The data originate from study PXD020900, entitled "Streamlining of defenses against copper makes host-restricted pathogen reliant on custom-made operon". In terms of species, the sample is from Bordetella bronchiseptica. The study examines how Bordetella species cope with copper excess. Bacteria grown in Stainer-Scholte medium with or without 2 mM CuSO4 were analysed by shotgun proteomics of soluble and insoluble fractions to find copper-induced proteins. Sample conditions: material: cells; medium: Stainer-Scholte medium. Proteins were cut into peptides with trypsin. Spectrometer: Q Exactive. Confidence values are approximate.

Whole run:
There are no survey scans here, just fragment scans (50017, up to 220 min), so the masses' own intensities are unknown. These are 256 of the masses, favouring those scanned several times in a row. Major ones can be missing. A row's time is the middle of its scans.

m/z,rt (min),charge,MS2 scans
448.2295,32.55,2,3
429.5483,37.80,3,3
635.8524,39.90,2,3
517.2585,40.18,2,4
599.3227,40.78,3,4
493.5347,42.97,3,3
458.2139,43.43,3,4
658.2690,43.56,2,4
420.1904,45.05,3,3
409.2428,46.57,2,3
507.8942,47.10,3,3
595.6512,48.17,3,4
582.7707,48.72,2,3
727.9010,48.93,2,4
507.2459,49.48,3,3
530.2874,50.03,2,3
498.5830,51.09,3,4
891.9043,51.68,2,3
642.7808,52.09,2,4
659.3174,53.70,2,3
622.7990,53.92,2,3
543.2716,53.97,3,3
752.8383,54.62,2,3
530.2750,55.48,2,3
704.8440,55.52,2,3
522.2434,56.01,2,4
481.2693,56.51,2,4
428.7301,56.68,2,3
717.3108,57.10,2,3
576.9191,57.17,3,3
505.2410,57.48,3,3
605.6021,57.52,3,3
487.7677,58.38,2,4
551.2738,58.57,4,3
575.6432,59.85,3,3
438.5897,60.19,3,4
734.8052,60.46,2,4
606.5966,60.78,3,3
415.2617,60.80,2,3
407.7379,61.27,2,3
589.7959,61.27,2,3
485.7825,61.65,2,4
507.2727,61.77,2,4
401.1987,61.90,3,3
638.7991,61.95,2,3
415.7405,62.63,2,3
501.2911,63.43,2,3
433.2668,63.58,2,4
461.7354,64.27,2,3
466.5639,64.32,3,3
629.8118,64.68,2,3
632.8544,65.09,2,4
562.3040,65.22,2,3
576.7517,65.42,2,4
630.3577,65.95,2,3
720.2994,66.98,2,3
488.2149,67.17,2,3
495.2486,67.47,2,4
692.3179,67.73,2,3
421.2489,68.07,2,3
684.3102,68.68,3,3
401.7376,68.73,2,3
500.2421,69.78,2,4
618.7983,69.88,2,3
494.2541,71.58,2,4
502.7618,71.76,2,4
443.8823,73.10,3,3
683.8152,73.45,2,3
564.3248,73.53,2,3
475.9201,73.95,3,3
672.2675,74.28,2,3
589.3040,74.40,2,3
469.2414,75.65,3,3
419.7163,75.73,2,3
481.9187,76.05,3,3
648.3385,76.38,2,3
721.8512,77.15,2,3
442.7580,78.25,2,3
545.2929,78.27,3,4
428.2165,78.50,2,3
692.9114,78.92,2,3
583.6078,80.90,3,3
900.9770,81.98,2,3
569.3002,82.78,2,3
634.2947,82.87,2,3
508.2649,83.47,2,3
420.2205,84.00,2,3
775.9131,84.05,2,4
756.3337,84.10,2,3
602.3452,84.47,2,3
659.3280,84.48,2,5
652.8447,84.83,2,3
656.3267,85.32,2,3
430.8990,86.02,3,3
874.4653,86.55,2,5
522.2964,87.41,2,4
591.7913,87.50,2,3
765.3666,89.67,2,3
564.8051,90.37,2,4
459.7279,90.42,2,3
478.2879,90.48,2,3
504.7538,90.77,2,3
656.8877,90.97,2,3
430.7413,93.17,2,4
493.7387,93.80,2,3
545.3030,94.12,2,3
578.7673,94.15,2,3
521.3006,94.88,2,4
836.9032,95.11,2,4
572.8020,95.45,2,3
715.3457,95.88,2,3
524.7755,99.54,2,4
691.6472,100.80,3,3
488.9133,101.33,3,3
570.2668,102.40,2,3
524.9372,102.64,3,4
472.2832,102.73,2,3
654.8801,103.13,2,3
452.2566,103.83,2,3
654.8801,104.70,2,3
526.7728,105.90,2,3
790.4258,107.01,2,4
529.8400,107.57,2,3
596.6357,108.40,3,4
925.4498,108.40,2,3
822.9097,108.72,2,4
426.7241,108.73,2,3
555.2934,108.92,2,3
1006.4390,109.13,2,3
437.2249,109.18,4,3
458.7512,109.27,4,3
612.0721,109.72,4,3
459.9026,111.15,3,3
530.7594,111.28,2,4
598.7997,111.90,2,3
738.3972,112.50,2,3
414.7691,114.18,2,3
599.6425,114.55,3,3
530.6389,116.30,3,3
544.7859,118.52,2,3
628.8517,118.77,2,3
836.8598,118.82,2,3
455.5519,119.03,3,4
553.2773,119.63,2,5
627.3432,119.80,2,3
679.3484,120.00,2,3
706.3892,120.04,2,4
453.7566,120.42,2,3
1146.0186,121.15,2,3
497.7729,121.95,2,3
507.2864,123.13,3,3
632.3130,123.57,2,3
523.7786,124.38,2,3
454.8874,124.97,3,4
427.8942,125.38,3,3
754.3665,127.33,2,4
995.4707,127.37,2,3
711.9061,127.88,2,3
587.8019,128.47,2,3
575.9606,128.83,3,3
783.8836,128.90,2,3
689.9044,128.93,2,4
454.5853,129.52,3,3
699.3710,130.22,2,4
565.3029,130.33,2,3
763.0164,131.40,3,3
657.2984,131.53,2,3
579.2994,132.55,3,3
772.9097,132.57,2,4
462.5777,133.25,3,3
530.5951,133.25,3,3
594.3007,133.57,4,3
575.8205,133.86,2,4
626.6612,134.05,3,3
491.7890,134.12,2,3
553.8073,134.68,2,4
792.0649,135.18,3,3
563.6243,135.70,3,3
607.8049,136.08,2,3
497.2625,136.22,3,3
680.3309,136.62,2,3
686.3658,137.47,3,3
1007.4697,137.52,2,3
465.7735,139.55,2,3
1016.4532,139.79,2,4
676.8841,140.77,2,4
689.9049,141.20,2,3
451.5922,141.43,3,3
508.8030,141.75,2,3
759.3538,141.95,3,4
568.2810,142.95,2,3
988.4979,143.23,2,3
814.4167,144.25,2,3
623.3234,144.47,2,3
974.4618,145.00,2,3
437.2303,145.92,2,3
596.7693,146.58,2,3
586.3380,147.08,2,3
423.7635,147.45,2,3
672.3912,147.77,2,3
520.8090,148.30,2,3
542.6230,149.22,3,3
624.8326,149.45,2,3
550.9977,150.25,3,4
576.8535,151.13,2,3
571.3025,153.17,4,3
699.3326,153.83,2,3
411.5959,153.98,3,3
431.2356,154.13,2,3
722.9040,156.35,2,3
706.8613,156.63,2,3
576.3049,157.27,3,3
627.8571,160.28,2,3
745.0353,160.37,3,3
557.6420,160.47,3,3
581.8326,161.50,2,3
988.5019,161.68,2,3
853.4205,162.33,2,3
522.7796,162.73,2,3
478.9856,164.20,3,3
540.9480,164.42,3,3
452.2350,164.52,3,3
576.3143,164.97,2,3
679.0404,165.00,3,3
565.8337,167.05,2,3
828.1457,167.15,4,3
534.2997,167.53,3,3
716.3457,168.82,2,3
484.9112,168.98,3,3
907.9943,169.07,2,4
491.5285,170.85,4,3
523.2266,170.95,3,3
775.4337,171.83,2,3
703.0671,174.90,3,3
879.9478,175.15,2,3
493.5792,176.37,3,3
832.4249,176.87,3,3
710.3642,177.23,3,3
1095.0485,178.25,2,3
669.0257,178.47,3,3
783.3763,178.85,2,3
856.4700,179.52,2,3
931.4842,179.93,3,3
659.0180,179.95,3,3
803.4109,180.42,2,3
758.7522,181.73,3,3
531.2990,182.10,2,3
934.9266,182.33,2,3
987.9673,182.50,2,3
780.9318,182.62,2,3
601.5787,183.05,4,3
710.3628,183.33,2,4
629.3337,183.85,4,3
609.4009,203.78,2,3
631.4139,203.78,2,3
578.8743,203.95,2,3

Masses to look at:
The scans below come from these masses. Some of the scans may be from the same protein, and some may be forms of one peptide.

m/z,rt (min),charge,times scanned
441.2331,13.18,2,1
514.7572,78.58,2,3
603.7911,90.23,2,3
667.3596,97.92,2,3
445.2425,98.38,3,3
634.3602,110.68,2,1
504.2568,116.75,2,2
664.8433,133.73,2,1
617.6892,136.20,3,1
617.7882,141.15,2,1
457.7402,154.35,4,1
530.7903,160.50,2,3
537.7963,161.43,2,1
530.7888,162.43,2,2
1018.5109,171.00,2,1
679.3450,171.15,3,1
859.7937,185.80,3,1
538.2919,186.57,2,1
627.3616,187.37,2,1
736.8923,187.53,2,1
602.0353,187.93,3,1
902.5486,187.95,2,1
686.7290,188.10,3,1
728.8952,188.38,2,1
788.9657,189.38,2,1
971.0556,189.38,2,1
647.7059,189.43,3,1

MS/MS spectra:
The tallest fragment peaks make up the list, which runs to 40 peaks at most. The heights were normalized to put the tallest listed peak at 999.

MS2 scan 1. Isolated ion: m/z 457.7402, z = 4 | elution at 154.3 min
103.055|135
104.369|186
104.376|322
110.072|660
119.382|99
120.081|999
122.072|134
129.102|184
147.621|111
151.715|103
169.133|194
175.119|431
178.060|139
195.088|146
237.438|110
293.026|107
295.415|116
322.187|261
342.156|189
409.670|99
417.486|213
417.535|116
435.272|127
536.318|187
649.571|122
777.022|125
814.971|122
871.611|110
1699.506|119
Top candidate: FGHPEGKPVDLDTLFR
Estimated confidence: 0.90
Source protein: 5-methyltetrahydropteroyltriglutamate--homocysteine methyltransferase (metE, Q7WKM7)
Matched peaks: 110.072 immonium H, 120.081 immonium F, 175.119 y1+, 195.088 internal GH, 322.187 y2+, 342.156 b3+, 435.272 y3+, 536.318 y4+

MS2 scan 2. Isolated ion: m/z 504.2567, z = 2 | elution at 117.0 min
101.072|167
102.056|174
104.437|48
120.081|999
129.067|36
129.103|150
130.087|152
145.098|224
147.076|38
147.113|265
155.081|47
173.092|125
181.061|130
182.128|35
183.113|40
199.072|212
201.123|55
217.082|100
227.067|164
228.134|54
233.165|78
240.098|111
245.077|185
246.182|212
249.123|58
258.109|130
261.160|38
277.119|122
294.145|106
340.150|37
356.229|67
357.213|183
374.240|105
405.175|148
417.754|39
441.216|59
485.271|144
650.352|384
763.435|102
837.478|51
Top candidate: EDLFEQVK
Estimated confidence: 0.99
Source protein: 5-methyltetrahydropteroyltriglutamate--homocysteine methyltransferase (metE, Q7WKM7)
Matched peaks: 101.072 immonium Q, 102.056 a1+, 120.081 immonium F, 129.103 y1-H2O+, 130.087 y1-NH3+, 147.113 y1+, 217.082 a2+, 227.067 b2-H2O+, 228.134 internal QV, 233.165 internal LF-CO, 240.098 internal EQ-H2O, 245.077 b2+, 246.182 y2+, 249.123 internal FE-CO, 258.109 internal EQ, 261.160 internal LF, 277.119 internal FE, 340.150 b3-H2O+, 356.229 y3-H2O+, 357.213 y3-NH3+, 374.240 y3+, 405.175 internal FEQ, 485.271 y4-H2O+, 650.352 y5+, 763.435 y6+

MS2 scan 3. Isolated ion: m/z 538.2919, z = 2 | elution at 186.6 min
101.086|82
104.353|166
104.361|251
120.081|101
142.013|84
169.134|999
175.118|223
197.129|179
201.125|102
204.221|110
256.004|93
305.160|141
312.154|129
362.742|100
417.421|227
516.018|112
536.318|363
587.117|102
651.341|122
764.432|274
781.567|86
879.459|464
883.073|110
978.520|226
Top candidate: PVDLDTLFR
Estimated confidence: 0.99
Source protein: 5-methyltetrahydropteroyltriglutamate--homocysteine methyltransferase (metE, Q7WKM7)
Matched peaks: 120.081 immonium F, 169.134 a2+, 175.118 y1+, 197.129 b2+, 305.160 y2-NH3+, 312.154 b3+, 536.318 y4+, 651.341 y5+, 764.432 y6+, 879.459 y7+, 978.520 y8+

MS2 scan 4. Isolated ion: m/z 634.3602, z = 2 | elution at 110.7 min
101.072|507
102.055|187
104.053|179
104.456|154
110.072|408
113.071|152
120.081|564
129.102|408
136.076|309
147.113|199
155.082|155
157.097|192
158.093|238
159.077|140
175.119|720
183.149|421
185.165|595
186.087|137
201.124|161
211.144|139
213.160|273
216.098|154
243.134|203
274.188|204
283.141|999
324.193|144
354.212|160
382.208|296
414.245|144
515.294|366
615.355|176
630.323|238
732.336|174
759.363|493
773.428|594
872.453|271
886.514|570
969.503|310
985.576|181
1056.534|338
Top candidate: PGQVLSAGVINGR
Estimated confidence: 0.99
Source protein: 5-methyltetrahydropteroyltriglutamate--homocysteine methyltransferase (metE, Q7WKM7)
Matched peaks: 101.072 immonium Q, 155.082 b2+, 158.093 y1-NH3+, 175.119 y1+, 216.098 internal SAG, 283.141 b3+, 354.212 a4+, 382.208 b4+, 615.355 y6+, 773.428 y8+, 886.514 y9+, 985.576 y10+

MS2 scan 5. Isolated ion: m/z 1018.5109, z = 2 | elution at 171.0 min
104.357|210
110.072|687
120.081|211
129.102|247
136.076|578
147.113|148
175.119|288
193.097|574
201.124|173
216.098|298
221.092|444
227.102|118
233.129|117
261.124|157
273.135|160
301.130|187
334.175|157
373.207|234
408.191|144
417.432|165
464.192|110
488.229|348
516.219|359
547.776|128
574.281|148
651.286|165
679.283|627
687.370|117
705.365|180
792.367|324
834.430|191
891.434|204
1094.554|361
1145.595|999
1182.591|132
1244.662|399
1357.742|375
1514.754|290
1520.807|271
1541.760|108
Top candidate: TNYHYIVPELTPGQTFR
Estimated confidence: 0.90
Source protein: 5-methyltetrahydropteroyltriglutamate--homocysteine methyltransferase (metE, Q7WKM7)
Matched peaks: 110.072 immonium H, 120.081 immonium F, 136.076 immonium Y, 175.119 y1+, 216.098 b2+, 227.102 internal PE, 273.135 internal YH-CO, 301.130 internal YH, 464.192 internal YHY, 516.219 b4+, 651.286 a5+, 679.283 b5+, 705.365 y6+, 792.367 b6+, 891.434 b7+, 1145.595 y10+, 1244.662 y11+, 1357.742 y12+, 1520.807 y13+

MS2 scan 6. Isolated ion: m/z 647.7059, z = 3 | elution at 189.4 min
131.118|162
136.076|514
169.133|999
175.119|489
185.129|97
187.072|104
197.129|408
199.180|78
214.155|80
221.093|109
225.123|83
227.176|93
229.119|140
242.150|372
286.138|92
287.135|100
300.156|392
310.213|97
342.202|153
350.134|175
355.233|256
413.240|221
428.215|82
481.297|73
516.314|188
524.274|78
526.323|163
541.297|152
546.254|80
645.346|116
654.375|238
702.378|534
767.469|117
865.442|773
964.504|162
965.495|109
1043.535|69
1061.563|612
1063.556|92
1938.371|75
Top candidate: LQLLDALLPVYGEVLER
Estimated confidence: 0.99
Source protein: 5-methyltetrahydropteroyltriglutamate--homocysteine methyltransferase (metE, Q7WKM7)
Matched peaks: 136.076 immonium Y, 169.133 internal PV-CO, 175.119 y1+, 185.129 internal AL, 187.072 internal DA, 197.129 internal PV, 199.180 internal LL-CO, 214.155 a2+, 221.093 internal YG, 225.123 b2-NH3+, 227.176 internal LL, 229.119 internal LD, 242.150 b2+, 286.138 internal GEV, 287.135 y2-NH3+, 300.156 internal LDA, 310.213 internal LPV, 342.202 internal LLD, 350.134 internal YGE, 355.233 b3+, 413.240 internal LLDA, 516.314 y4+, 546.254 internal PVYGE, 654.375 b6+, 702.378 y6+, 767.469 b7+, 865.442 y7+, 964.504 y8+, 1061.563 y9+

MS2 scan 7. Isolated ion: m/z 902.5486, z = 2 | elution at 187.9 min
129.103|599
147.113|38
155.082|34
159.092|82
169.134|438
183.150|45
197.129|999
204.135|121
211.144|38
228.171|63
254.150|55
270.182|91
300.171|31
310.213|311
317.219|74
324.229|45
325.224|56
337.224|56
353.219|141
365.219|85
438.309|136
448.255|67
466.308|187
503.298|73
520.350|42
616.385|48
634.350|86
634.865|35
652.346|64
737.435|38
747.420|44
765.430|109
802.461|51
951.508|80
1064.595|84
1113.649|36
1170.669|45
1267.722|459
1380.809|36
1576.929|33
Top candidate: VKPVIPGPLTWLWLGK
Estimated confidence: 0.99
Source protein: 5-methyltetrahydropteroyltriglutamate--homocysteine methyltransferase (metE, Q7WKM7)
Matched peaks: 129.103 y1-H2O+, 147.113 y1+, 159.092 immonium W, 204.135 y2+, 211.144 b2-NH3+, 228.171 b2+, 310.213 internal PVI, 317.219 y3+, 325.224 b3+, 365.219 internal IPGP, 438.309 internal KPVI, 503.298 y4+, 520.350 b5-NH3+, 616.385 y5+, 652.346 internal PGPLTW, 802.461 y6+, 1113.649 y9+, 1170.669 y10+, 1267.722 y11+, 1380.809 y12+, 1576.929 y14+

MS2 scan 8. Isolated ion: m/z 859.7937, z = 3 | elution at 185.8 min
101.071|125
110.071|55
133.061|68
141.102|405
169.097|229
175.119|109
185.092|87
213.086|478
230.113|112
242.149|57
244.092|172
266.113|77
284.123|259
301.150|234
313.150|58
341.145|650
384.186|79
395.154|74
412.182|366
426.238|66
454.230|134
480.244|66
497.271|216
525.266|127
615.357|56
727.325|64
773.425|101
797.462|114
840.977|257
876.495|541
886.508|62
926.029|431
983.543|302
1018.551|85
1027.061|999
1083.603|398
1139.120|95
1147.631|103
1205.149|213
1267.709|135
Relative to scan 4, this peptide measures about 1309.65 Da heavier. Shared peaks include that scan's y1+, y6+, y8+ and y9+.
Top candidate: APDQLSDVASGLRPGQVLSAGVINGR
Estimated confidence: 0.99
Source protein: 5-methyltetrahydropteroyltriglutamate--homocysteine methyltransferase (metE, Q7WKM7)
Matched peaks: 101.071 immonium Q, 141.102 a2+, 169.097 b2+, 175.119 y1+, 185.092 internal PD-CO, 213.086 internal PD, 242.149 internal QL, 244.092 internal DQ, 266.113 b3-H2O+, 284.123 b3+, 341.145 internal PDQ, 384.186 a4+, 395.154 b4-NH3+, 412.182 b4+, 454.230 internal PDQL, 497.271 a5+, 525.266 b5+, 615.357 y6+, 727.325 b7+, 773.425 y8+, 797.462 y16++, 840.977 y17++, 876.495 y18++, 886.508 y9+, 926.029 y19++, 983.543 y20++, 1018.551 y21-NH3++, 1027.061 y21++, 1083.603 y22++, 1139.120 y23-NH3++, 1147.631 y23++, 1205.149 y24++, 1267.709 y13+

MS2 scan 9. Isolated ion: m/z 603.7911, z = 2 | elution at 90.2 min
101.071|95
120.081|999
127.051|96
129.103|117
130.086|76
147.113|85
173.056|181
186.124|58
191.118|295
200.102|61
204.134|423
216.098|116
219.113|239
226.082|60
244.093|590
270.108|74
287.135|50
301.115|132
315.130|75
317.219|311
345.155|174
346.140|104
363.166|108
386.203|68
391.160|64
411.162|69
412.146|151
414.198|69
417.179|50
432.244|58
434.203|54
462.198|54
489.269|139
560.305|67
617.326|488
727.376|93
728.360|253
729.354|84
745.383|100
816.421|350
Top candidate: GDAFAQGAGDIGK
Estimated confidence: 0.99
Source protein: 5-methyltetrahydropteroyltriglutamate--homocysteine methyltransferase (metE, Q7WKM7)
Matched peaks: 101.071 immonium Q, 120.081 immonium F, 129.103 y1-H2O+, 130.086 y1-NH3+, 147.113 y1+, 173.056 b2+, 186.124 y2-H2O+, 191.118 internal AF-CO, 200.102 internal AQ, 204.134 y2+, 216.098 a3+, 219.113 internal AF, 226.082 b3-H2O+, 244.093 b3+, 301.115 internal GAGD, 317.219 y3+, 363.166 a4+, 391.160 b4+, 432.244 y4+, 434.203 a5+, 462.198 b5+, 489.269 y5+, 560.305 y6+, 617.326 y7+, 727.376 y8-H2O+, 728.360 y8-NH3+, 745.383 y8+, 816.421 y9+

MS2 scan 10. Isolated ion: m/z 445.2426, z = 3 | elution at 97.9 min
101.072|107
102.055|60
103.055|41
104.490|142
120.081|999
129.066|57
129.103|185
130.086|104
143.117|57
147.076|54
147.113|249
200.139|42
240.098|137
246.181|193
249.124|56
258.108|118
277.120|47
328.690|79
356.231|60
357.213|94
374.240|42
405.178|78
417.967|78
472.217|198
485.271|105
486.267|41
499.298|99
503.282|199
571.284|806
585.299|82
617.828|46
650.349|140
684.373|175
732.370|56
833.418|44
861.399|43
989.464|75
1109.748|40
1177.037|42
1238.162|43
Compared with scan 2, the neutral mass is about 326.21 Da heavier. Recurring here: scan 2's y1+, y2+, y3+ and y5+. Moved by the same mass: scan 2's b2+ to 571.284 (b5+ here).
Top candidate: VAREDLFEQVK
Estimated confidence: 0.99
Source protein: 5-methyltetrahydropteroyltriglutamate--homocysteine methyltransferase (metE, Q7WKM7)
Matched peaks: 101.072 immonium Q, 102.055 immonium E, 120.081 immonium F, 129.103 y1-H2O+, 130.086 y1-NH3+, 143.117 a2+, 147.113 y1+, 240.098 internal EQ-H2O, 246.181 y2+, 249.124 internal FE-CO, 258.108 internal EQ, 277.120 internal FE, 356.231 y3-H2O+, 357.213 y3-NH3+, 374.240 y3+, 405.178 internal FEQ, 472.217 internal ARED, 485.271 y4-H2O+, 503.282 y4+, 571.284 b5+, 585.299 b10-H2O++, 617.828 y10++, 650.349 y5+, 684.373 b6+

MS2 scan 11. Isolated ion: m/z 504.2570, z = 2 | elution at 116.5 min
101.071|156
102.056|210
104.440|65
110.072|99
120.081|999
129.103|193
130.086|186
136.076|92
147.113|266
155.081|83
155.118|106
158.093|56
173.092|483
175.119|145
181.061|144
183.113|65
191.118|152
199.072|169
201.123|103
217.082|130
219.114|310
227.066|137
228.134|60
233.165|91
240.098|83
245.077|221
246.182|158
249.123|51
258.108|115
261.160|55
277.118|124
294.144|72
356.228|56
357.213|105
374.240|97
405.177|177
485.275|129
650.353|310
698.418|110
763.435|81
Same precursor as scan 2. The peaks in common include scan 2's b2+, y1+, y2+, y3+, y5+ and y6+.
Top candidate: EDLFEQVK
Estimated confidence: 0.99
Source protein: 5-methyltetrahydropteroyltriglutamate--homocysteine methyltransferase (metE, Q7WKM7)
Matched peaks: 101.071 immonium Q, 102.056 a1+, 120.081 immonium F, 129.103 y1-H2O+, 130.086 y1-NH3+, 147.113 y1+, 217.082 a2+, 227.066 b2-H2O+, 228.134 internal QV, 233.165 internal LF-CO, 240.098 internal EQ-H2O, 245.077 b2+, 246.182 y2+, 249.123 internal FE-CO, 258.108 internal EQ, 261.160 internal LF, 277.118 internal FE, 356.228 y3-H2O+, 357.213 y3-NH3+, 374.240 y3+, 405.177 internal FEQ, 485.275 y4-H2O+, 650.353 y5+, 763.435 y6+

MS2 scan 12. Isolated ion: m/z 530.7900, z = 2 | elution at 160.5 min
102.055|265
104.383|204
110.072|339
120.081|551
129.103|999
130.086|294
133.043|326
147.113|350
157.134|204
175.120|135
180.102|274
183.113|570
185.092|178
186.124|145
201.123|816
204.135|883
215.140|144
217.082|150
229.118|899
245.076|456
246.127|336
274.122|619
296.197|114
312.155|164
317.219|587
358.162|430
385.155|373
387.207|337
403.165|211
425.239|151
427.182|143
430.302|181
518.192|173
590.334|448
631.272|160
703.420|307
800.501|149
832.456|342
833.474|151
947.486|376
Top candidate: LDELC[Carbamidomethyl]LLGK
Estimated confidence: 0.99
Source protein: 5-methyltetrahydropteroyltriglutamate--homocysteine methyltransferase (metE, Q7WKM7)
Matched peaks: 102.055 immonium E, 129.103 y1-H2O+, 130.086 y1-NH3+, 133.043 immonium C(cam), 147.113 y1+, 186.124 y2-H2O+, 201.123 a2+, 204.135 y2+, 217.082 internal DE-CO, 229.118 b2+, 245.076 internal DE, 246.127 internal LC[Carbamidomethyl]-CO, 274.122 internal LC[Carbamidomethyl], 317.219 y3+, 358.162 b3+, 385.155 internal ELC[Carbamidomethyl]-H2O, 387.207 internal LC[Carbamidomethyl]L, 403.165 internal ELC[Carbamidomethyl], 430.302 y4+, 518.192 internal DELC[Carbamidomethyl], 590.334 y5+, 631.272 b5+, 703.420 y6+, 832.456 y7+, 947.486 y8+

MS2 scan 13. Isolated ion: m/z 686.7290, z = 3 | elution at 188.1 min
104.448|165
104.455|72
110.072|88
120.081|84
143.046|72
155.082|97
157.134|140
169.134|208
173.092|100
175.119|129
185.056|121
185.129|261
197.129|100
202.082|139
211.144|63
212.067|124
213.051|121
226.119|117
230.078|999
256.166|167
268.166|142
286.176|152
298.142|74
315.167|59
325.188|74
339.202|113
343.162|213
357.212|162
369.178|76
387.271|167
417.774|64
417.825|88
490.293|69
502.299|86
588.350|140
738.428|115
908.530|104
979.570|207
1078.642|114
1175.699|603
Top candidate: DNLATALALPVAGLHVDLVR
Estimated confidence: 0.99
Source protein: 5-methyltetrahydropteroyltriglutamate--homocysteine methyltransferase (metE, Q7WKM7)
Matched peaks: 110.072 immonium H, 155.082 internal AT-H2O, 157.134 internal LA-CO, 169.134 internal PV-CO, 173.092 internal AT, 175.119 y1+, 185.129 internal LA, 197.129 internal PV, 202.082 a2+, 211.144 internal LP, 212.067 b2-H2O+, 213.051 b2-NH3+, 230.078 b2+, 256.166 internal ALA, 268.166 internal PVA, 286.176 internal LAT, 315.167 a3+, 325.188 internal PVAG, 343.162 b3+, 357.212 internal LATA, 387.271 y3+, 490.293 y9++, 502.299 y4+, 588.350 y11++, 738.428 y6+, 908.530 y8+, 979.570 y9+, 1078.642 y10+, 1175.699 y11+

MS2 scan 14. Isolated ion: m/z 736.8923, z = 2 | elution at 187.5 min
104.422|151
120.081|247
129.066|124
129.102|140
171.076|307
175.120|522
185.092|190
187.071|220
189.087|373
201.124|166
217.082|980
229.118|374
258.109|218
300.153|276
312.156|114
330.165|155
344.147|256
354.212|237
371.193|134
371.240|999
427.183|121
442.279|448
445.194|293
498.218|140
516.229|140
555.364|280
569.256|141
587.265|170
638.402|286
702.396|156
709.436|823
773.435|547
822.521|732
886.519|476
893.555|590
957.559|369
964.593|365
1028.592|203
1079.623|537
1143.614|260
Top candidate: TDLDAALAM[Oxidation]LAPVR
Estimated confidence: 0.99
Source protein: 5-methyltetrahydropteroyltriglutamate--homocysteine methyltransferase (metE, Q7WKM7)
Matched peaks: 175.120 y1+, 187.071 internal DA, 189.087 a2+, 201.124 internal DL-CO, 217.082 b2+, 229.118 internal DL, 258.109 internal DAA, 300.153 internal LDA, 312.156 b3-H2O+, 330.165 b3+, 344.147 internal DLD, 354.212 y3-NH3+, 371.193 internal LDAA, 371.240 y3+, 427.183 b4-H2O+, 442.279 y4+, 445.194 b4+, 498.218 b5-H2O+, 516.229 b5+, 555.364 y5+, 569.256 b6-H2O+, 587.265 b6+, 638.402 y6-CH4SO+, 702.396 y6+, 709.436 y7-CH4SO+, 773.435 y7+, 822.521 y8-CH4SO+, 886.519 y8+, 893.555 y9-CH4SO+, 957.559 y9+, 964.593 y10-CH4SO+, 1028.592 y10+, 1079.623 y11-CH4SO+, 1143.614 y11+

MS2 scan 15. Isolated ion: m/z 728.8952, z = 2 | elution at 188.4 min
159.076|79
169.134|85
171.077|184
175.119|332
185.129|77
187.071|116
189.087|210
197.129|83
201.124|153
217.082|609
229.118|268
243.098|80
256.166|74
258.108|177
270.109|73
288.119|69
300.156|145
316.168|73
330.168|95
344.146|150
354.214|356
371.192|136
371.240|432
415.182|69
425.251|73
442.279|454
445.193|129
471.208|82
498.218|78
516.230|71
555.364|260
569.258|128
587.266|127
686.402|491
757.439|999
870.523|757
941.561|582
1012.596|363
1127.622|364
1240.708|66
Against scan 14, this peptide measures about 15.99 Da lighter. The peaks in common include that scan's b3+, b4+, b5+, b6+, y1+, y3+, y4+ and y5+. Shifted by that mass: scan 14's y6+ to 686.402, y7+ to 757.439, y8+ to 870.523, y9+ to 941.561, y10+ to 1012.596.
Top candidate: TDLDAALAMLAPVR
Estimated confidence: 0.99
Source protein: 5-methyltetrahydropteroyltriglutamate--homocysteine methyltransferase (metE, Q7WKM7)
Matched peaks: 159.076 internal DA-CO, 169.134 internal PV-CO, 175.119 y1+, 185.129 internal AL, 187.071 internal DA, 189.087 a2+, 197.129 internal PV, 201.124 internal DL-CO, 217.082 b2+, 229.118 internal DL, 256.166 internal AAL, 258.108 internal DAA, 300.156 internal LDA, 316.168 internal LAM, 330.168 b3+, 344.146 internal DLD, 354.214 y3-NH3+, 371.192 internal LDAA, 371.240 y3+, 415.182 internal DLDA, 425.251 y4-NH3+, 442.279 y4+, 445.193 b4+, 498.218 b5-H2O+, 516.230 b5+, 555.364 y5+, 569.258 b6-H2O+, 587.266 b6+, 686.402 y6+, 757.439 y7+, 870.523 y8+, 941.561 y9+, 1012.596 y10+, 1127.622 y11+, 1240.708 y12+

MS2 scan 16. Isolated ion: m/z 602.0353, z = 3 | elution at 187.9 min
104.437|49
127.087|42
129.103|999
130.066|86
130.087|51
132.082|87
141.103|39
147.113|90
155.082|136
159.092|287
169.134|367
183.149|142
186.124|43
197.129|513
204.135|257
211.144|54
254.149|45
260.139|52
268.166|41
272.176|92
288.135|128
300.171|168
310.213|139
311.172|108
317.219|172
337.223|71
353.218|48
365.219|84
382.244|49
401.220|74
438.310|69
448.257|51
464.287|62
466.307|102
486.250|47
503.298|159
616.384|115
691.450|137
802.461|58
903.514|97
Same neutral mass as scan 7, at another charge and at about the same time. Recurring here: scan 7's y1+, y2+, y3+, y4+, y5+ and y6+.
Top candidate: VKPVIPGPLTWLWLGK
Estimated confidence: 0.99
Source protein: 5-methyltetrahydropteroyltriglutamate--homocysteine methyltransferase (metE, Q7WKM7)
Matched peaks: 129.103 y1-H2O+, 130.087 y1-NH3+, 147.113 y1+, 159.092 immonium W, 186.124 y2-H2O+, 204.135 y2+, 211.144 b2-NH3+, 268.166 internal IPG, 310.213 internal PVI, 317.219 y3+, 337.223 b7-H2O++, 365.219 internal IPGP, 401.220 internal LTW, 438.310 internal KPVI, 464.287 internal PVIPG, 486.250 internal WLW, 503.298 y4+, 616.384 y5+, 691.450 b7+, 802.461 y6+, 903.514 y7+

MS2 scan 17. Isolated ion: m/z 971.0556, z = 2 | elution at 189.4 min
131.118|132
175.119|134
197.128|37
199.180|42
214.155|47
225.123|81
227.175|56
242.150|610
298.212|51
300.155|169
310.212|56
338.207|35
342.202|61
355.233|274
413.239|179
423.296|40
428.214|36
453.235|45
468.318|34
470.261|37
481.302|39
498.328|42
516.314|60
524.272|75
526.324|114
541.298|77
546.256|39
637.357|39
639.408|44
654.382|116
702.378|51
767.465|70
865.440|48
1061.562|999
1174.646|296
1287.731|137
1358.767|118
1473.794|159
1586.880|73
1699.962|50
Same neutral mass as scan 6, in a different charge state and at about the same time. The peaks in common include that scan's b3+, b6+, b7+, y1+, y4+, y6+, y7+ and y9+.
Top candidate: LQLLDALLPVYGEVLER
Estimated confidence: 0.99
Source protein: 5-methyltetrahydropteroyltriglutamate--homocysteine methyltransferase (metE, Q7WKM7)
Matched peaks: 175.119 y1+, 197.128 internal PV, 199.180 internal LL-CO, 214.155 a2+, 225.123 b2-NH3+, 227.175 internal LL, 242.150 b2+, 298.212 internal ALL, 300.155 internal LDA, 310.212 internal LPV, 338.207 b3-NH3+, 342.202 internal LLD, 355.233 b3+, 413.239 internal LLDA, 423.296 internal LLPV, 468.318 b4+, 470.261 internal QLLD, 516.314 y4+, 546.256 internal PVYGE, 637.357 b6-NH3+, 654.382 b6+, 702.378 y6+, 767.465 b7+, 865.440 y7+, 1061.562 y9+, 1174.646 y10+, 1287.731 y11+, 1358.767 y12+, 1473.794 y13+, 1586.880 y14+, 1699.962 y15+

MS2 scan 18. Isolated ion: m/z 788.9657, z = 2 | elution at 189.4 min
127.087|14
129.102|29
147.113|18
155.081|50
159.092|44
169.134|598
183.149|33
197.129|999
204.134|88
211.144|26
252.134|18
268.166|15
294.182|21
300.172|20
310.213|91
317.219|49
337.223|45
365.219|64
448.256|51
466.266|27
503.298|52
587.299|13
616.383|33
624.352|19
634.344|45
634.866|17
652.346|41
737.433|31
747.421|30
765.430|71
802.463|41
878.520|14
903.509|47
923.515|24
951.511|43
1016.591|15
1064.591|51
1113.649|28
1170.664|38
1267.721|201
Relative to scan 7, this peptide measures about 227.17 Da lighter. Recurring here: scan 7's y2+, y3+, y4+, y5+, y6+, y9+, y10+ and y11+.
Top candidate: PVIPGPLTWLWLGK
Estimated confidence: 0.99
Source protein: 5-methyltetrahydropteroyltriglutamate--homocysteine methyltransferase (metE, Q7WKM7)
Matched peaks: 127.087 internal PG-CO, 129.102 y1-H2O+, 147.113 y1+, 155.081 internal PG, 159.092 immonium W, 169.134 a2+, 183.149 internal IP-CO, 197.129 b2+, 204.134 y2+, 211.144 internal IP, 252.134 internal PGP, 268.166 internal IPG, 300.172 internal WL, 310.213 b3+, 317.219 y3+, 365.219 internal IPGP, 466.266 internal PGPLT, 503.298 y4+, 587.299 internal TWLW, 616.383 y5+, 652.346 internal PGPLTW, 802.463 y6+, 903.509 y7+, 1016.591 y8+, 1113.649 y9+, 1170.664 y10+, 1267.721 y11+

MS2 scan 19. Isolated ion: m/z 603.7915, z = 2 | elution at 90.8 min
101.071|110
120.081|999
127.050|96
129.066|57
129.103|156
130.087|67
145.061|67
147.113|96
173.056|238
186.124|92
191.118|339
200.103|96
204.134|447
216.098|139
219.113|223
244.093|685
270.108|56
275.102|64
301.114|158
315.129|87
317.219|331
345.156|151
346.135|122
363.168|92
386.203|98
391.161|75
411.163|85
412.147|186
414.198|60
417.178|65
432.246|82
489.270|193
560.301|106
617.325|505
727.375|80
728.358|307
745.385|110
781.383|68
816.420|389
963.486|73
Same precursor as scan 9. Recurring here: that scan's y2+, y3+, y4+, y5+, y6+, y7+, y8+ and y9+.
Top candidate: GDAFAQGAGDIGK
Estimated confidence: 0.99
Source protein: 5-methyltetrahydropteroyltriglutamate--homocysteine methyltransferase (metE, Q7WKM7)
Matched peaks: 101.071 immonium Q, 120.081 immonium F, 129.066 internal GA, 129.103 y1-H2O+, 130.087 y1-NH3+, 145.061 a2+, 147.113 y1+, 173.056 b2+, 186.124 y2-H2O+, 191.118 internal AF-CO, 200.103 internal AQ, 204.134 y2+, 216.098 a3+, 219.113 internal AF, 244.093 b3+, 301.114 internal GAGD, 317.219 y3+, 363.168 a4+, 391.161 b4+, 432.246 y4+, 489.270 y5+, 560.301 y6+, 617.325 y7+, 727.375 y8-H2O+, 728.358 y8-NH3+, 745.385 y8+, 816.420 y9+, 963.486 y10+

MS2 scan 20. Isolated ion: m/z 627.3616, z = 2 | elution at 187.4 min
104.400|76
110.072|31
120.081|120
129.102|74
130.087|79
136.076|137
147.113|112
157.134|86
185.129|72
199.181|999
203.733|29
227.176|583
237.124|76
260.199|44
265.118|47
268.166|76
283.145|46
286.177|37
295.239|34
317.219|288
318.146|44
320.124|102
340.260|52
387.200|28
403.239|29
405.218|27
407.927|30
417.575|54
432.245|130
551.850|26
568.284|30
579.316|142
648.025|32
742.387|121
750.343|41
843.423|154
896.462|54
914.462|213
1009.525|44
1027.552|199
Top candidate: LLLATYFDGLK
Estimated confidence: 0.99
Source protein: 5-methyltetrahydropteroyltriglutamate--homocysteine methyltransferase (metE, Q7WKM7)
Matched peaks: 120.081 immonium F, 129.102 y1-H2O+, 130.087 y1-NH3+, 136.076 immonium Y, 147.113 y1+, 157.134 internal LA-CO, 185.129 internal LA, 199.181 a2+, 227.176 b2+, 237.124 internal TY-CO, 260.199 y2+, 265.118 internal TY, 268.166 internal LAT-H2O, 286.177 internal LAT, 317.219 y3+, 320.124 internal FDG, 340.260 b3+, 432.245 y4+, 579.316 y5+, 742.387 y6+, 843.423 y7+, 896.462 y8-H2O+, 914.462 y8+, 1009.525 y9-H2O+, 1027.552 y9+

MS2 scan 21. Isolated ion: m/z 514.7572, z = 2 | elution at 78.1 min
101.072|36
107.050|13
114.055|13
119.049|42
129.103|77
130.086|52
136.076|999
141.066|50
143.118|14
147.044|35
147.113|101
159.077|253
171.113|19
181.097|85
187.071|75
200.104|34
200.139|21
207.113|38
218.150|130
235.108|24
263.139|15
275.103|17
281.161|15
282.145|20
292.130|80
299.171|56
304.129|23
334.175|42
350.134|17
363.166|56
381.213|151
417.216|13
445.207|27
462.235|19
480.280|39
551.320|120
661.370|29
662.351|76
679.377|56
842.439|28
Top candidate: DAYQAVYAK
Estimated confidence: 0.99
Source protein: 5-methyltetrahydropteroyltriglutamate--homocysteine methyltransferase (metE, Q7WKM7)
Matched peaks: 101.072 immonium Q, 129.103 y1-H2O+, 130.086 y1-NH3+, 136.076 immonium Y, 143.118 internal AV-CO, 147.113 y1+, 159.077 a2+, 171.113 internal AV, 187.071 b2+, 200.104 internal QA, 200.139 y2-H2O+, 207.113 internal AY-CO, 218.150 y2+, 235.108 internal AY, 263.139 internal VY, 292.130 internal YQ, 299.171 internal QAV, 334.175 internal AVY, 350.134 b3+, 363.166 internal AYQ, 381.213 y3+, 462.235 internal YQAV, 480.280 y4+, 551.320 y5+, 662.351 y6-NH3+, 679.377 y6+, 842.439 y7+

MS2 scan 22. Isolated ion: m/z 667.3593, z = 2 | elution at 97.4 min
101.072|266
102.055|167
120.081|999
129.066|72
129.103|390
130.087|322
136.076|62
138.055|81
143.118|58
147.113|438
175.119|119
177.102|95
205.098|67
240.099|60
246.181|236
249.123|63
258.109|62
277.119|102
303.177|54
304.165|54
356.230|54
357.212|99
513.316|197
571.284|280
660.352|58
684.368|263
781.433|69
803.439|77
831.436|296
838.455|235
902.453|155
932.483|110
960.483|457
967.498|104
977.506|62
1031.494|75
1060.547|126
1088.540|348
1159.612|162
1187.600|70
The same neutral mass as scan 10, in a different charge state and at about the same time. Recurring here: scan 10's b5+, b6+, y1+ and y2+.
Top candidate: VAREDLFEQVK
Estimated confidence: 0.99
Source protein: 5-methyltetrahydropteroyltriglutamate--homocysteine methyltransferase (metE, Q7WKM7)
Matched peaks: 101.072 immonium Q, 102.055 immonium E, 120.081 immonium F, 129.103 y1-H2O+, 130.087 y1-NH3+, 143.118 a2+, 147.113 y1+, 240.099 internal EQ-H2O, 246.181 y2+, 249.123 internal FE-CO, 258.109 internal EQ, 277.119 internal FE, 356.230 y3-H2O+, 357.212 y3-NH3+, 571.284 b5+, 684.368 b6+, 803.439 a7+, 831.436 b7+, 932.483 a8+, 960.483 b8+, 1060.547 a9+, 1088.540 b9+, 1159.612 a10+, 1187.600 b10+
Probably mixed in: VGFEGGQM[Oxidation]PLQR, 2+, precursor 667.83. Ions: 175.119 y1+, 303.177 y2+, 304.165 b3+, 513.316 y4+, 660.352 y5+, 902.453 y8+, 1031.494 y9+

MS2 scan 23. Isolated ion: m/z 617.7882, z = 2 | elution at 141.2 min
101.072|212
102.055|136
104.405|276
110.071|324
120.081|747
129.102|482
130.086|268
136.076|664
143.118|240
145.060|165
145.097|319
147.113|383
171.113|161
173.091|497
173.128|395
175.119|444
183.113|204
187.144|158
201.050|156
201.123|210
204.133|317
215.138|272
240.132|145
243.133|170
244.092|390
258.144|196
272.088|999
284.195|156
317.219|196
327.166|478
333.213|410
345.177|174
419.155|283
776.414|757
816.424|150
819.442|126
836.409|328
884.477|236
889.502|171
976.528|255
Compared with scan 19, the neutral mass is about 27.99 Da heavier. The peaks in common include that scan's y1+, y2+, y3+ and y9+. Shifted by that mass: that scan's b2+ to 201.050, b3+ to 272.088, b4+ to 419.155.
Top candidate: [Formyl]-GDAFAQGAGDIGK
Estimated confidence: 0.85
Source protein: 5-methyltetrahydropteroyltriglutamate--homocysteine methyltransferase (metE, Q7WKM7)
Matched peaks: 101.072 immonium Q, 120.081 immonium F, 129.102 y1-H2O+, 130.086 y1-NH3+, 147.113 y1+, 201.050 b2+, 204.133 y2+, 244.092 a3+, 272.088 b3+, 317.219 y3+, 419.155 b4+, 816.424 y9+

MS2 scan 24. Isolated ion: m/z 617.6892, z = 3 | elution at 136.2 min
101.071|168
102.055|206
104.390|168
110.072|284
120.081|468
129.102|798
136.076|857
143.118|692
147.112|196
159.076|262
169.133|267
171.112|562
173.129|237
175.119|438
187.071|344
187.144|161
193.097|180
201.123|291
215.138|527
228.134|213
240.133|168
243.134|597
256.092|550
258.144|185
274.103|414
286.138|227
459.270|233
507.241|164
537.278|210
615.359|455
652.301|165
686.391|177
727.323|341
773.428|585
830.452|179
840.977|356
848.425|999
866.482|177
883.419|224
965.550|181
Compared with scan 4, this peptide measures about 583.34 Da heavier. The peaks in common include that scan's y1+, y6+ and y8+. Moved by the same mass: scan 4's b3+ to 866.482 (b9+ here), b4+ to 965.550 (b10+ here).
Top candidate: VASGLRPGQVLSAGVINGR
Estimated confidence: 0.99
Source protein: 5-methyltetrahydropteroyltriglutamate--homocysteine methyltransferase (metE, Q7WKM7)
Matched peaks: 101.071 immonium Q, 143.118 a2+, 171.112 b2+, 175.119 y1+, 228.134 internal AGV, 240.133 b3-H2O+, 258.144 b3+, 459.270 y4+, 615.359 y6+, 686.391 y7+, 773.428 y8+, 830.452 b18-NH3++, 840.977 y17++, 866.482 b9+, 965.550 b10+

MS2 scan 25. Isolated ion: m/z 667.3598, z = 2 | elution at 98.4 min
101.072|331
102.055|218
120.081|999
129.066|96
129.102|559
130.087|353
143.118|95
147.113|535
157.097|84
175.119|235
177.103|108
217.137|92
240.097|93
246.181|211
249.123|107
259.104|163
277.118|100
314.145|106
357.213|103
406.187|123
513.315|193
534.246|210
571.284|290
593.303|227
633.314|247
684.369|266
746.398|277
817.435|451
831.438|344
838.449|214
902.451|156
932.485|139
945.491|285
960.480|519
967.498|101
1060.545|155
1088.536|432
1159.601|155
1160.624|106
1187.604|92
Same neutral mass as scan 10, at another charge. The peaks in common include that scan's b5+, b6+, y1+ and y2+.
Top candidate: VAREDLFEQVK
Estimated confidence: 0.99
Source protein: 5-methyltetrahydropteroyltriglutamate--homocysteine methyltransferase (metE, Q7WKM7)
Matched peaks: 101.072 immonium Q, 102.055 immonium E, 120.081 immonium F, 129.102 y1-H2O+, 130.087 y1-NH3+, 143.118 a2+, 147.113 y1+, 246.181 y2+, 249.123 internal FE-CO, 277.118 internal FE, 357.213 y3-NH3+, 571.284 b5+, 684.369 b6+, 831.438 b7+, 932.485 a8+, 960.480 b8+, 1060.545 a9+, 1088.536 b9+, 1187.604 b10+
Probably mixed in: GSNMQALVQAC[Carbamidomethyl]R, 2+, precursor 667.82. Ions: 175.119 y1+, 259.104 b3+, 406.187 y3+, 534.246 y4+, 633.314 y5+, 746.398 y6+, 817.435 y7+, 945.491 y8+

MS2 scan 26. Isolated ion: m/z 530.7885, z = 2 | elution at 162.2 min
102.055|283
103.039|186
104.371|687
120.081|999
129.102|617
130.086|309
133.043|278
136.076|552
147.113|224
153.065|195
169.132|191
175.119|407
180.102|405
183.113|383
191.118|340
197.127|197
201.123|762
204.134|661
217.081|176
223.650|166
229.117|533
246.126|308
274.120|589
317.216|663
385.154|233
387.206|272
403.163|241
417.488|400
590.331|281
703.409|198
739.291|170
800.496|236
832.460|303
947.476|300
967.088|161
Same precursor as scan 12, but 2 min later. Shared peaks include scan 12's b2+, y1+, y2+, y3+, y5+, y6+, y7+ and y8+.
Top candidate: LDELC[Carbamidomethyl]LLGK
Estimated confidence: 0.99
Source protein: 5-methyltetrahydropteroyltriglutamate--homocysteine methyltransferase (metE, Q7WKM7)
Matched peaks: 102.055 immonium E, 129.102 y1-H2O+, 130.086 y1-NH3+, 133.043 immonium C(cam), 147.113 y1+, 201.123 a2+, 204.134 y2+, 229.117 b2+, 317.216 y3+, 385.154 internal ELC[Carbamidomethyl]-H2O, 387.206 internal LC[Carbamidomethyl]L, 403.163 internal ELC[Carbamidomethyl], 590.331 y5+, 703.409 y6+, 832.460 y7+, 947.476 y8+

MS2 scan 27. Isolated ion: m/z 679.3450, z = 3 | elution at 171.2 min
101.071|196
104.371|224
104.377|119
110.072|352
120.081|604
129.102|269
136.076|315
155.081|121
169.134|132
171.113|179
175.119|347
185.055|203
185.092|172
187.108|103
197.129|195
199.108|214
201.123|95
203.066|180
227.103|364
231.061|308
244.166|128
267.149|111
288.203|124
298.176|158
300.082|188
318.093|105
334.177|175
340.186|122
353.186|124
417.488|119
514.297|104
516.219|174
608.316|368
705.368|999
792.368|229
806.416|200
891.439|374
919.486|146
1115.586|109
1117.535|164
The same neutral mass as scan 5, in a different charge state and at about the same time. The peaks in common include that scan's b4+, b6+, b7+, y1+ and y6+.
Top candidate: TNYHYIVPELTPGQTFR
Estimated confidence: 0.99
Source protein: 5-methyltetrahydropteroyltriglutamate--homocysteine methyltransferase (metE, Q7WKM7)
Matched peaks: 101.071 immonium Q, 110.072 immonium H, 120.081 immonium F, 136.076 immonium Y, 155.081 internal PG, 169.134 internal VP-CO, 171.113 internal TP-CO, 175.119 y1+, 197.129 internal VP, 199.108 internal TP, 227.103 internal PE, 267.149 y4-H2O++, 340.186 internal PEL, 353.186 y6++, 516.219 b4+, 608.316 y5+, 705.368 y6+, 792.368 b6+, 806.416 y7+, 891.439 b7+, 1117.535 b9+

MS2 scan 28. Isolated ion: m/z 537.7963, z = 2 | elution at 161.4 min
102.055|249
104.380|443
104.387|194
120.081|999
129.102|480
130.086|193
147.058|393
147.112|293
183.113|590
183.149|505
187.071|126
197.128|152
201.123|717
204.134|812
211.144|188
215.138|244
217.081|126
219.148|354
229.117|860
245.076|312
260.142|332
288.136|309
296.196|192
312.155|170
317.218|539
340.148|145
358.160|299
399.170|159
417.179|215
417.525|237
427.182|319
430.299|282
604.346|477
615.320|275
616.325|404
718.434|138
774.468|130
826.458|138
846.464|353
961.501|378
Compared with scan 12, the neutral mass is about 14.01 Da heavier. The peaks in common include that scan's b2+, b3+, y1+, y2+, y3+ and y4+. Moved by the same mass: scan 12's y5+ to 604.346, y7+ to 846.464, y8+ to 961.501.
Top candidate: LDELC[Propionamide]LLGK
Estimated confidence: 0.90
Source protein: 5-methyltetrahydropteroyltriglutamate--homocysteine methyltransferase (metE, Q7WKM7)
Matched peaks: 102.055 immonium E, 129.102 y1-H2O+, 130.086 y1-NH3+, 147.112 y1+, 201.123 a2+, 204.134 y2+, 229.117 b2+, 317.218 y3+, 340.148 b3-H2O+, 358.160 b3+, 399.170 internal ELC[Propionamide]-H2O, 417.179 internal ELC[Propionamide], 430.299 y4+, 604.346 y5+, 846.464 y7+, 961.501 y8+

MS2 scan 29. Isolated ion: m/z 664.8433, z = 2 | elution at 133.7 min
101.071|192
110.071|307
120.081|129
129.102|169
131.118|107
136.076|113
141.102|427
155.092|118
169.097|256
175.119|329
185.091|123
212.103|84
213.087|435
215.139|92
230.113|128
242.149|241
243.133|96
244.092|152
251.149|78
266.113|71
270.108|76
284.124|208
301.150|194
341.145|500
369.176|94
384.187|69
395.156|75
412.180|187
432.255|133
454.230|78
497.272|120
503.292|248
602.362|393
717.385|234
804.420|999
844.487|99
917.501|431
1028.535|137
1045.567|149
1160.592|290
Compared with scan 8, the neutral mass is about 1248.69 Da lighter. The peaks in common include scan 8's b2+, b3+, b4+ and y1+.
Top candidate: APDQLSDVASGLR
Estimated confidence: 0.99
Source protein: 5-methyltetrahydropteroyltriglutamate--homocysteine methyltransferase (metE, Q7WKM7)
Matched peaks: 101.071 immonium Q, 141.102 a2+, 169.097 b2+, 175.119 y1+, 185.091 internal PD-CO, 213.087 internal PD, 242.149 internal QL, 244.092 internal DQ, 266.113 b3-H2O+, 284.124 b3+, 341.145 internal PDQ, 384.187 a4+, 395.156 b4-NH3+, 412.180 b4+, 432.255 y4+, 454.230 internal PDQL, 503.292 y5+, 602.362 y6+, 717.385 y7+, 804.420 y8+, 917.501 y9+, 1028.535 y10-NH3+, 1045.567 y10+, 1160.592 y11+

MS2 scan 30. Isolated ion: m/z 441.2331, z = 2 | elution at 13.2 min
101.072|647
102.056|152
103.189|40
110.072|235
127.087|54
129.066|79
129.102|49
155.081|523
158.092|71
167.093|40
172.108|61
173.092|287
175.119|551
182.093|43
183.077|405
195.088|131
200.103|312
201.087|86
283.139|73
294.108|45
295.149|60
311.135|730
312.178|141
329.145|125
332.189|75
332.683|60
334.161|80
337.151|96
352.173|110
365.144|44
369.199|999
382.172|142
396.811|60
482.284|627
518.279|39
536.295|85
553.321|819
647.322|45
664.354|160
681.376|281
Top candidate: EAQALGHR
Estimated confidence: 0.99
Source protein: 5-methyltetrahydropteroyltriglutamate--homocysteine methyltransferase (metE, Q7WKM7)
Matched peaks: 101.072 immonium Q, 102.056 a1+, 110.072 immonium H, 158.092 y1-NH3+, 167.093 internal GH-CO, 172.108 internal AQ-CO, 173.092 a2+, 175.119 y1+, 183.077 b2-H2O+, 195.088 internal GH, 200.103 internal AQ, 201.087 b2+, 295.149 y2-NH3+, 311.135 b3-H2O+, 312.178 y2+, 329.145 b3+, 332.683 y6-NH3++, 352.173 y3-NH3+, 369.199 y3+, 382.172 b4-H2O+, 482.284 y4+, 536.295 y5-NH3+, 553.321 y5+, 664.354 y6-NH3+, 681.376 y6+

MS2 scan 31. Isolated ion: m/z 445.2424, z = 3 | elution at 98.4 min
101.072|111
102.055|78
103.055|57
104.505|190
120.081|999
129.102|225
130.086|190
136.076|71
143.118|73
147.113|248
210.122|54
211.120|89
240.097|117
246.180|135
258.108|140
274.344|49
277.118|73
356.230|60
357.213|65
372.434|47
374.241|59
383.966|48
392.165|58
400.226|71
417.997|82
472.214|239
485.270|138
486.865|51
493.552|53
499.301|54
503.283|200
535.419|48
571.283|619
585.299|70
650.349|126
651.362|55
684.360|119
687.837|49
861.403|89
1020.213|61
The same neutral mass as scan 25, at another charge and at about the same time. The peaks in common include scan 25's b5+, b6+, y1+ and y2+.
Top candidate: VAREDLFEQVK
Estimated confidence: 0.99
Source protein: 5-methyltetrahydropteroyltriglutamate--homocysteine methyltransferase (metE, Q7WKM7)
Matched peaks: 101.072 immonium Q, 102.055 immonium E, 120.081 immonium F, 129.102 y1-H2O+, 130.086 y1-NH3+, 143.118 a2+, 147.113 y1+, 240.097 internal EQ-H2O, 246.180 y2+, 258.108 internal EQ, 277.118 internal FE, 356.230 y3-H2O+, 357.213 y3-NH3+, 374.241 y3+, 472.214 internal ARED, 485.270 y4-H2O+, 503.283 y4+, 571.283 b5+, 585.299 b10-H2O++, 650.349 y5+, 684.360 b6+

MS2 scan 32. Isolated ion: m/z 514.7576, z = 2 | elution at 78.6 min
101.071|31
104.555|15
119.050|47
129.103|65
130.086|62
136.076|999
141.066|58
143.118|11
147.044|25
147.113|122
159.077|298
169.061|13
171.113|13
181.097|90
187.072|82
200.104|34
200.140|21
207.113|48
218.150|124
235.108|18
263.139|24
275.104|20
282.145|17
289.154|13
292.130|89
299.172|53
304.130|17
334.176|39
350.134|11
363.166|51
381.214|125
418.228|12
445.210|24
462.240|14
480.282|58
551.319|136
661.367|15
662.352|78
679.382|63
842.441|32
The same precursor as scan 21. Shared peaks include that scan's b3+, y1+, y2+, y3+, y4+, y5+, y6+ and y7+.
Top candidate: DAYQAVYAK
Estimated confidence: 0.99
Source protein: 5-methyltetrahydropteroyltriglutamate--homocysteine methyltransferase (metE, Q7WKM7)
Matched peaks: 101.071 immonium Q, 129.103 y1-H2O+, 130.086 y1-NH3+, 136.076 immonium Y, 143.118 internal AV-CO, 147.113 y1+, 159.077 a2+, 169.061 b2-H2O+, 171.113 internal AV, 187.072 b2+, 200.104 internal QA, 200.140 y2-H2O+, 207.113 internal AY-CO, 218.150 y2+, 235.108 internal AY, 263.139 internal VY, 292.130 internal YQ, 299.172 internal QAV, 334.176 internal AVY, 350.134 b3+, 363.166 internal AYQ, 381.214 y3+, 480.282 y4+, 551.319 y5+, 662.352 y6-NH3+, 679.382 y6+, 842.441 y7+

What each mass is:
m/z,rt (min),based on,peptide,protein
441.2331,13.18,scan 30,EAQALGHR,metE
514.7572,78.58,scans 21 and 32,DAYQAVYAK,metE
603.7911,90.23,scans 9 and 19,GDAFAQGAGDIGK,metE
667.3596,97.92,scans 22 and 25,VAREDLFEQVK,metE
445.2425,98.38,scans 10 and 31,VAREDLFEQVK,metE
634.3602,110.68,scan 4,PGQVLSAGVINGR,metE
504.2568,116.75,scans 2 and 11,EDLFEQVK,metE
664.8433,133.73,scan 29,APDQLSDVASGLR,metE
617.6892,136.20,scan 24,VASGLRPGQVLSAGVINGR,metE
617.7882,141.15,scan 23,[Formyl]-GDAFAQGAGDIGK,metE
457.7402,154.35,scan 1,FGHPEGKPVDLDTLFR,metE
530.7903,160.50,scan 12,LDELC[Carbamidomethyl]LLGK,metE
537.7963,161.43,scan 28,LDELC[Propionamide]LLGK,metE
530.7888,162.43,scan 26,LDELC[Carbamidomethyl]LLGK,metE
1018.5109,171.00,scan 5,TNYHYIVPELTPGQTFR,metE
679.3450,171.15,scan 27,TNYHYIVPELTPGQTFR,metE
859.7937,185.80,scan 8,APDQLSDVASGLRPGQVLSAGVINGR,metE
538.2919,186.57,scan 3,PVDLDTLFR,metE
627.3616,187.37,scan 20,LLLATYFDGLK,metE
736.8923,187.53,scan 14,TDLDAALAM[Oxidation]LAPVR,metE
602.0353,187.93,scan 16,VKPVIPGPLTWLWLGK,metE
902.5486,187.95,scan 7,VKPVIPGPLTWLWLGK,metE
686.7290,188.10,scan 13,DNLATALALPVAGLHVDLVR,metE
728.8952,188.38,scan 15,TDLDAALAMLAPVR,metE
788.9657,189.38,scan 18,PVIPGPLTWLWLGK,metE
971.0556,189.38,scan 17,LQLLDALLPVYGEVLER,metE
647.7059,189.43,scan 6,LQLLDALLPVYGEVLER,metE

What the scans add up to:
- Scans 1, 2, 3, 4, 5, 6, 7, 8, 9, 10, 11, 12, 13, 14, 15, 16, 17, 18, 19, 20, 21, 22, 23, 24, 25, 26, 27, 28, 29, 30, 31 and 32: 19 peptides of 5-methyltetrahydropteroyltriglutamate--homocysteine methyltransferase (metE, Q7WKM7). These scans cover residues 83-98, 121-202, 228-236, 244-300, 305-318 and 361-369 of its 764 residues.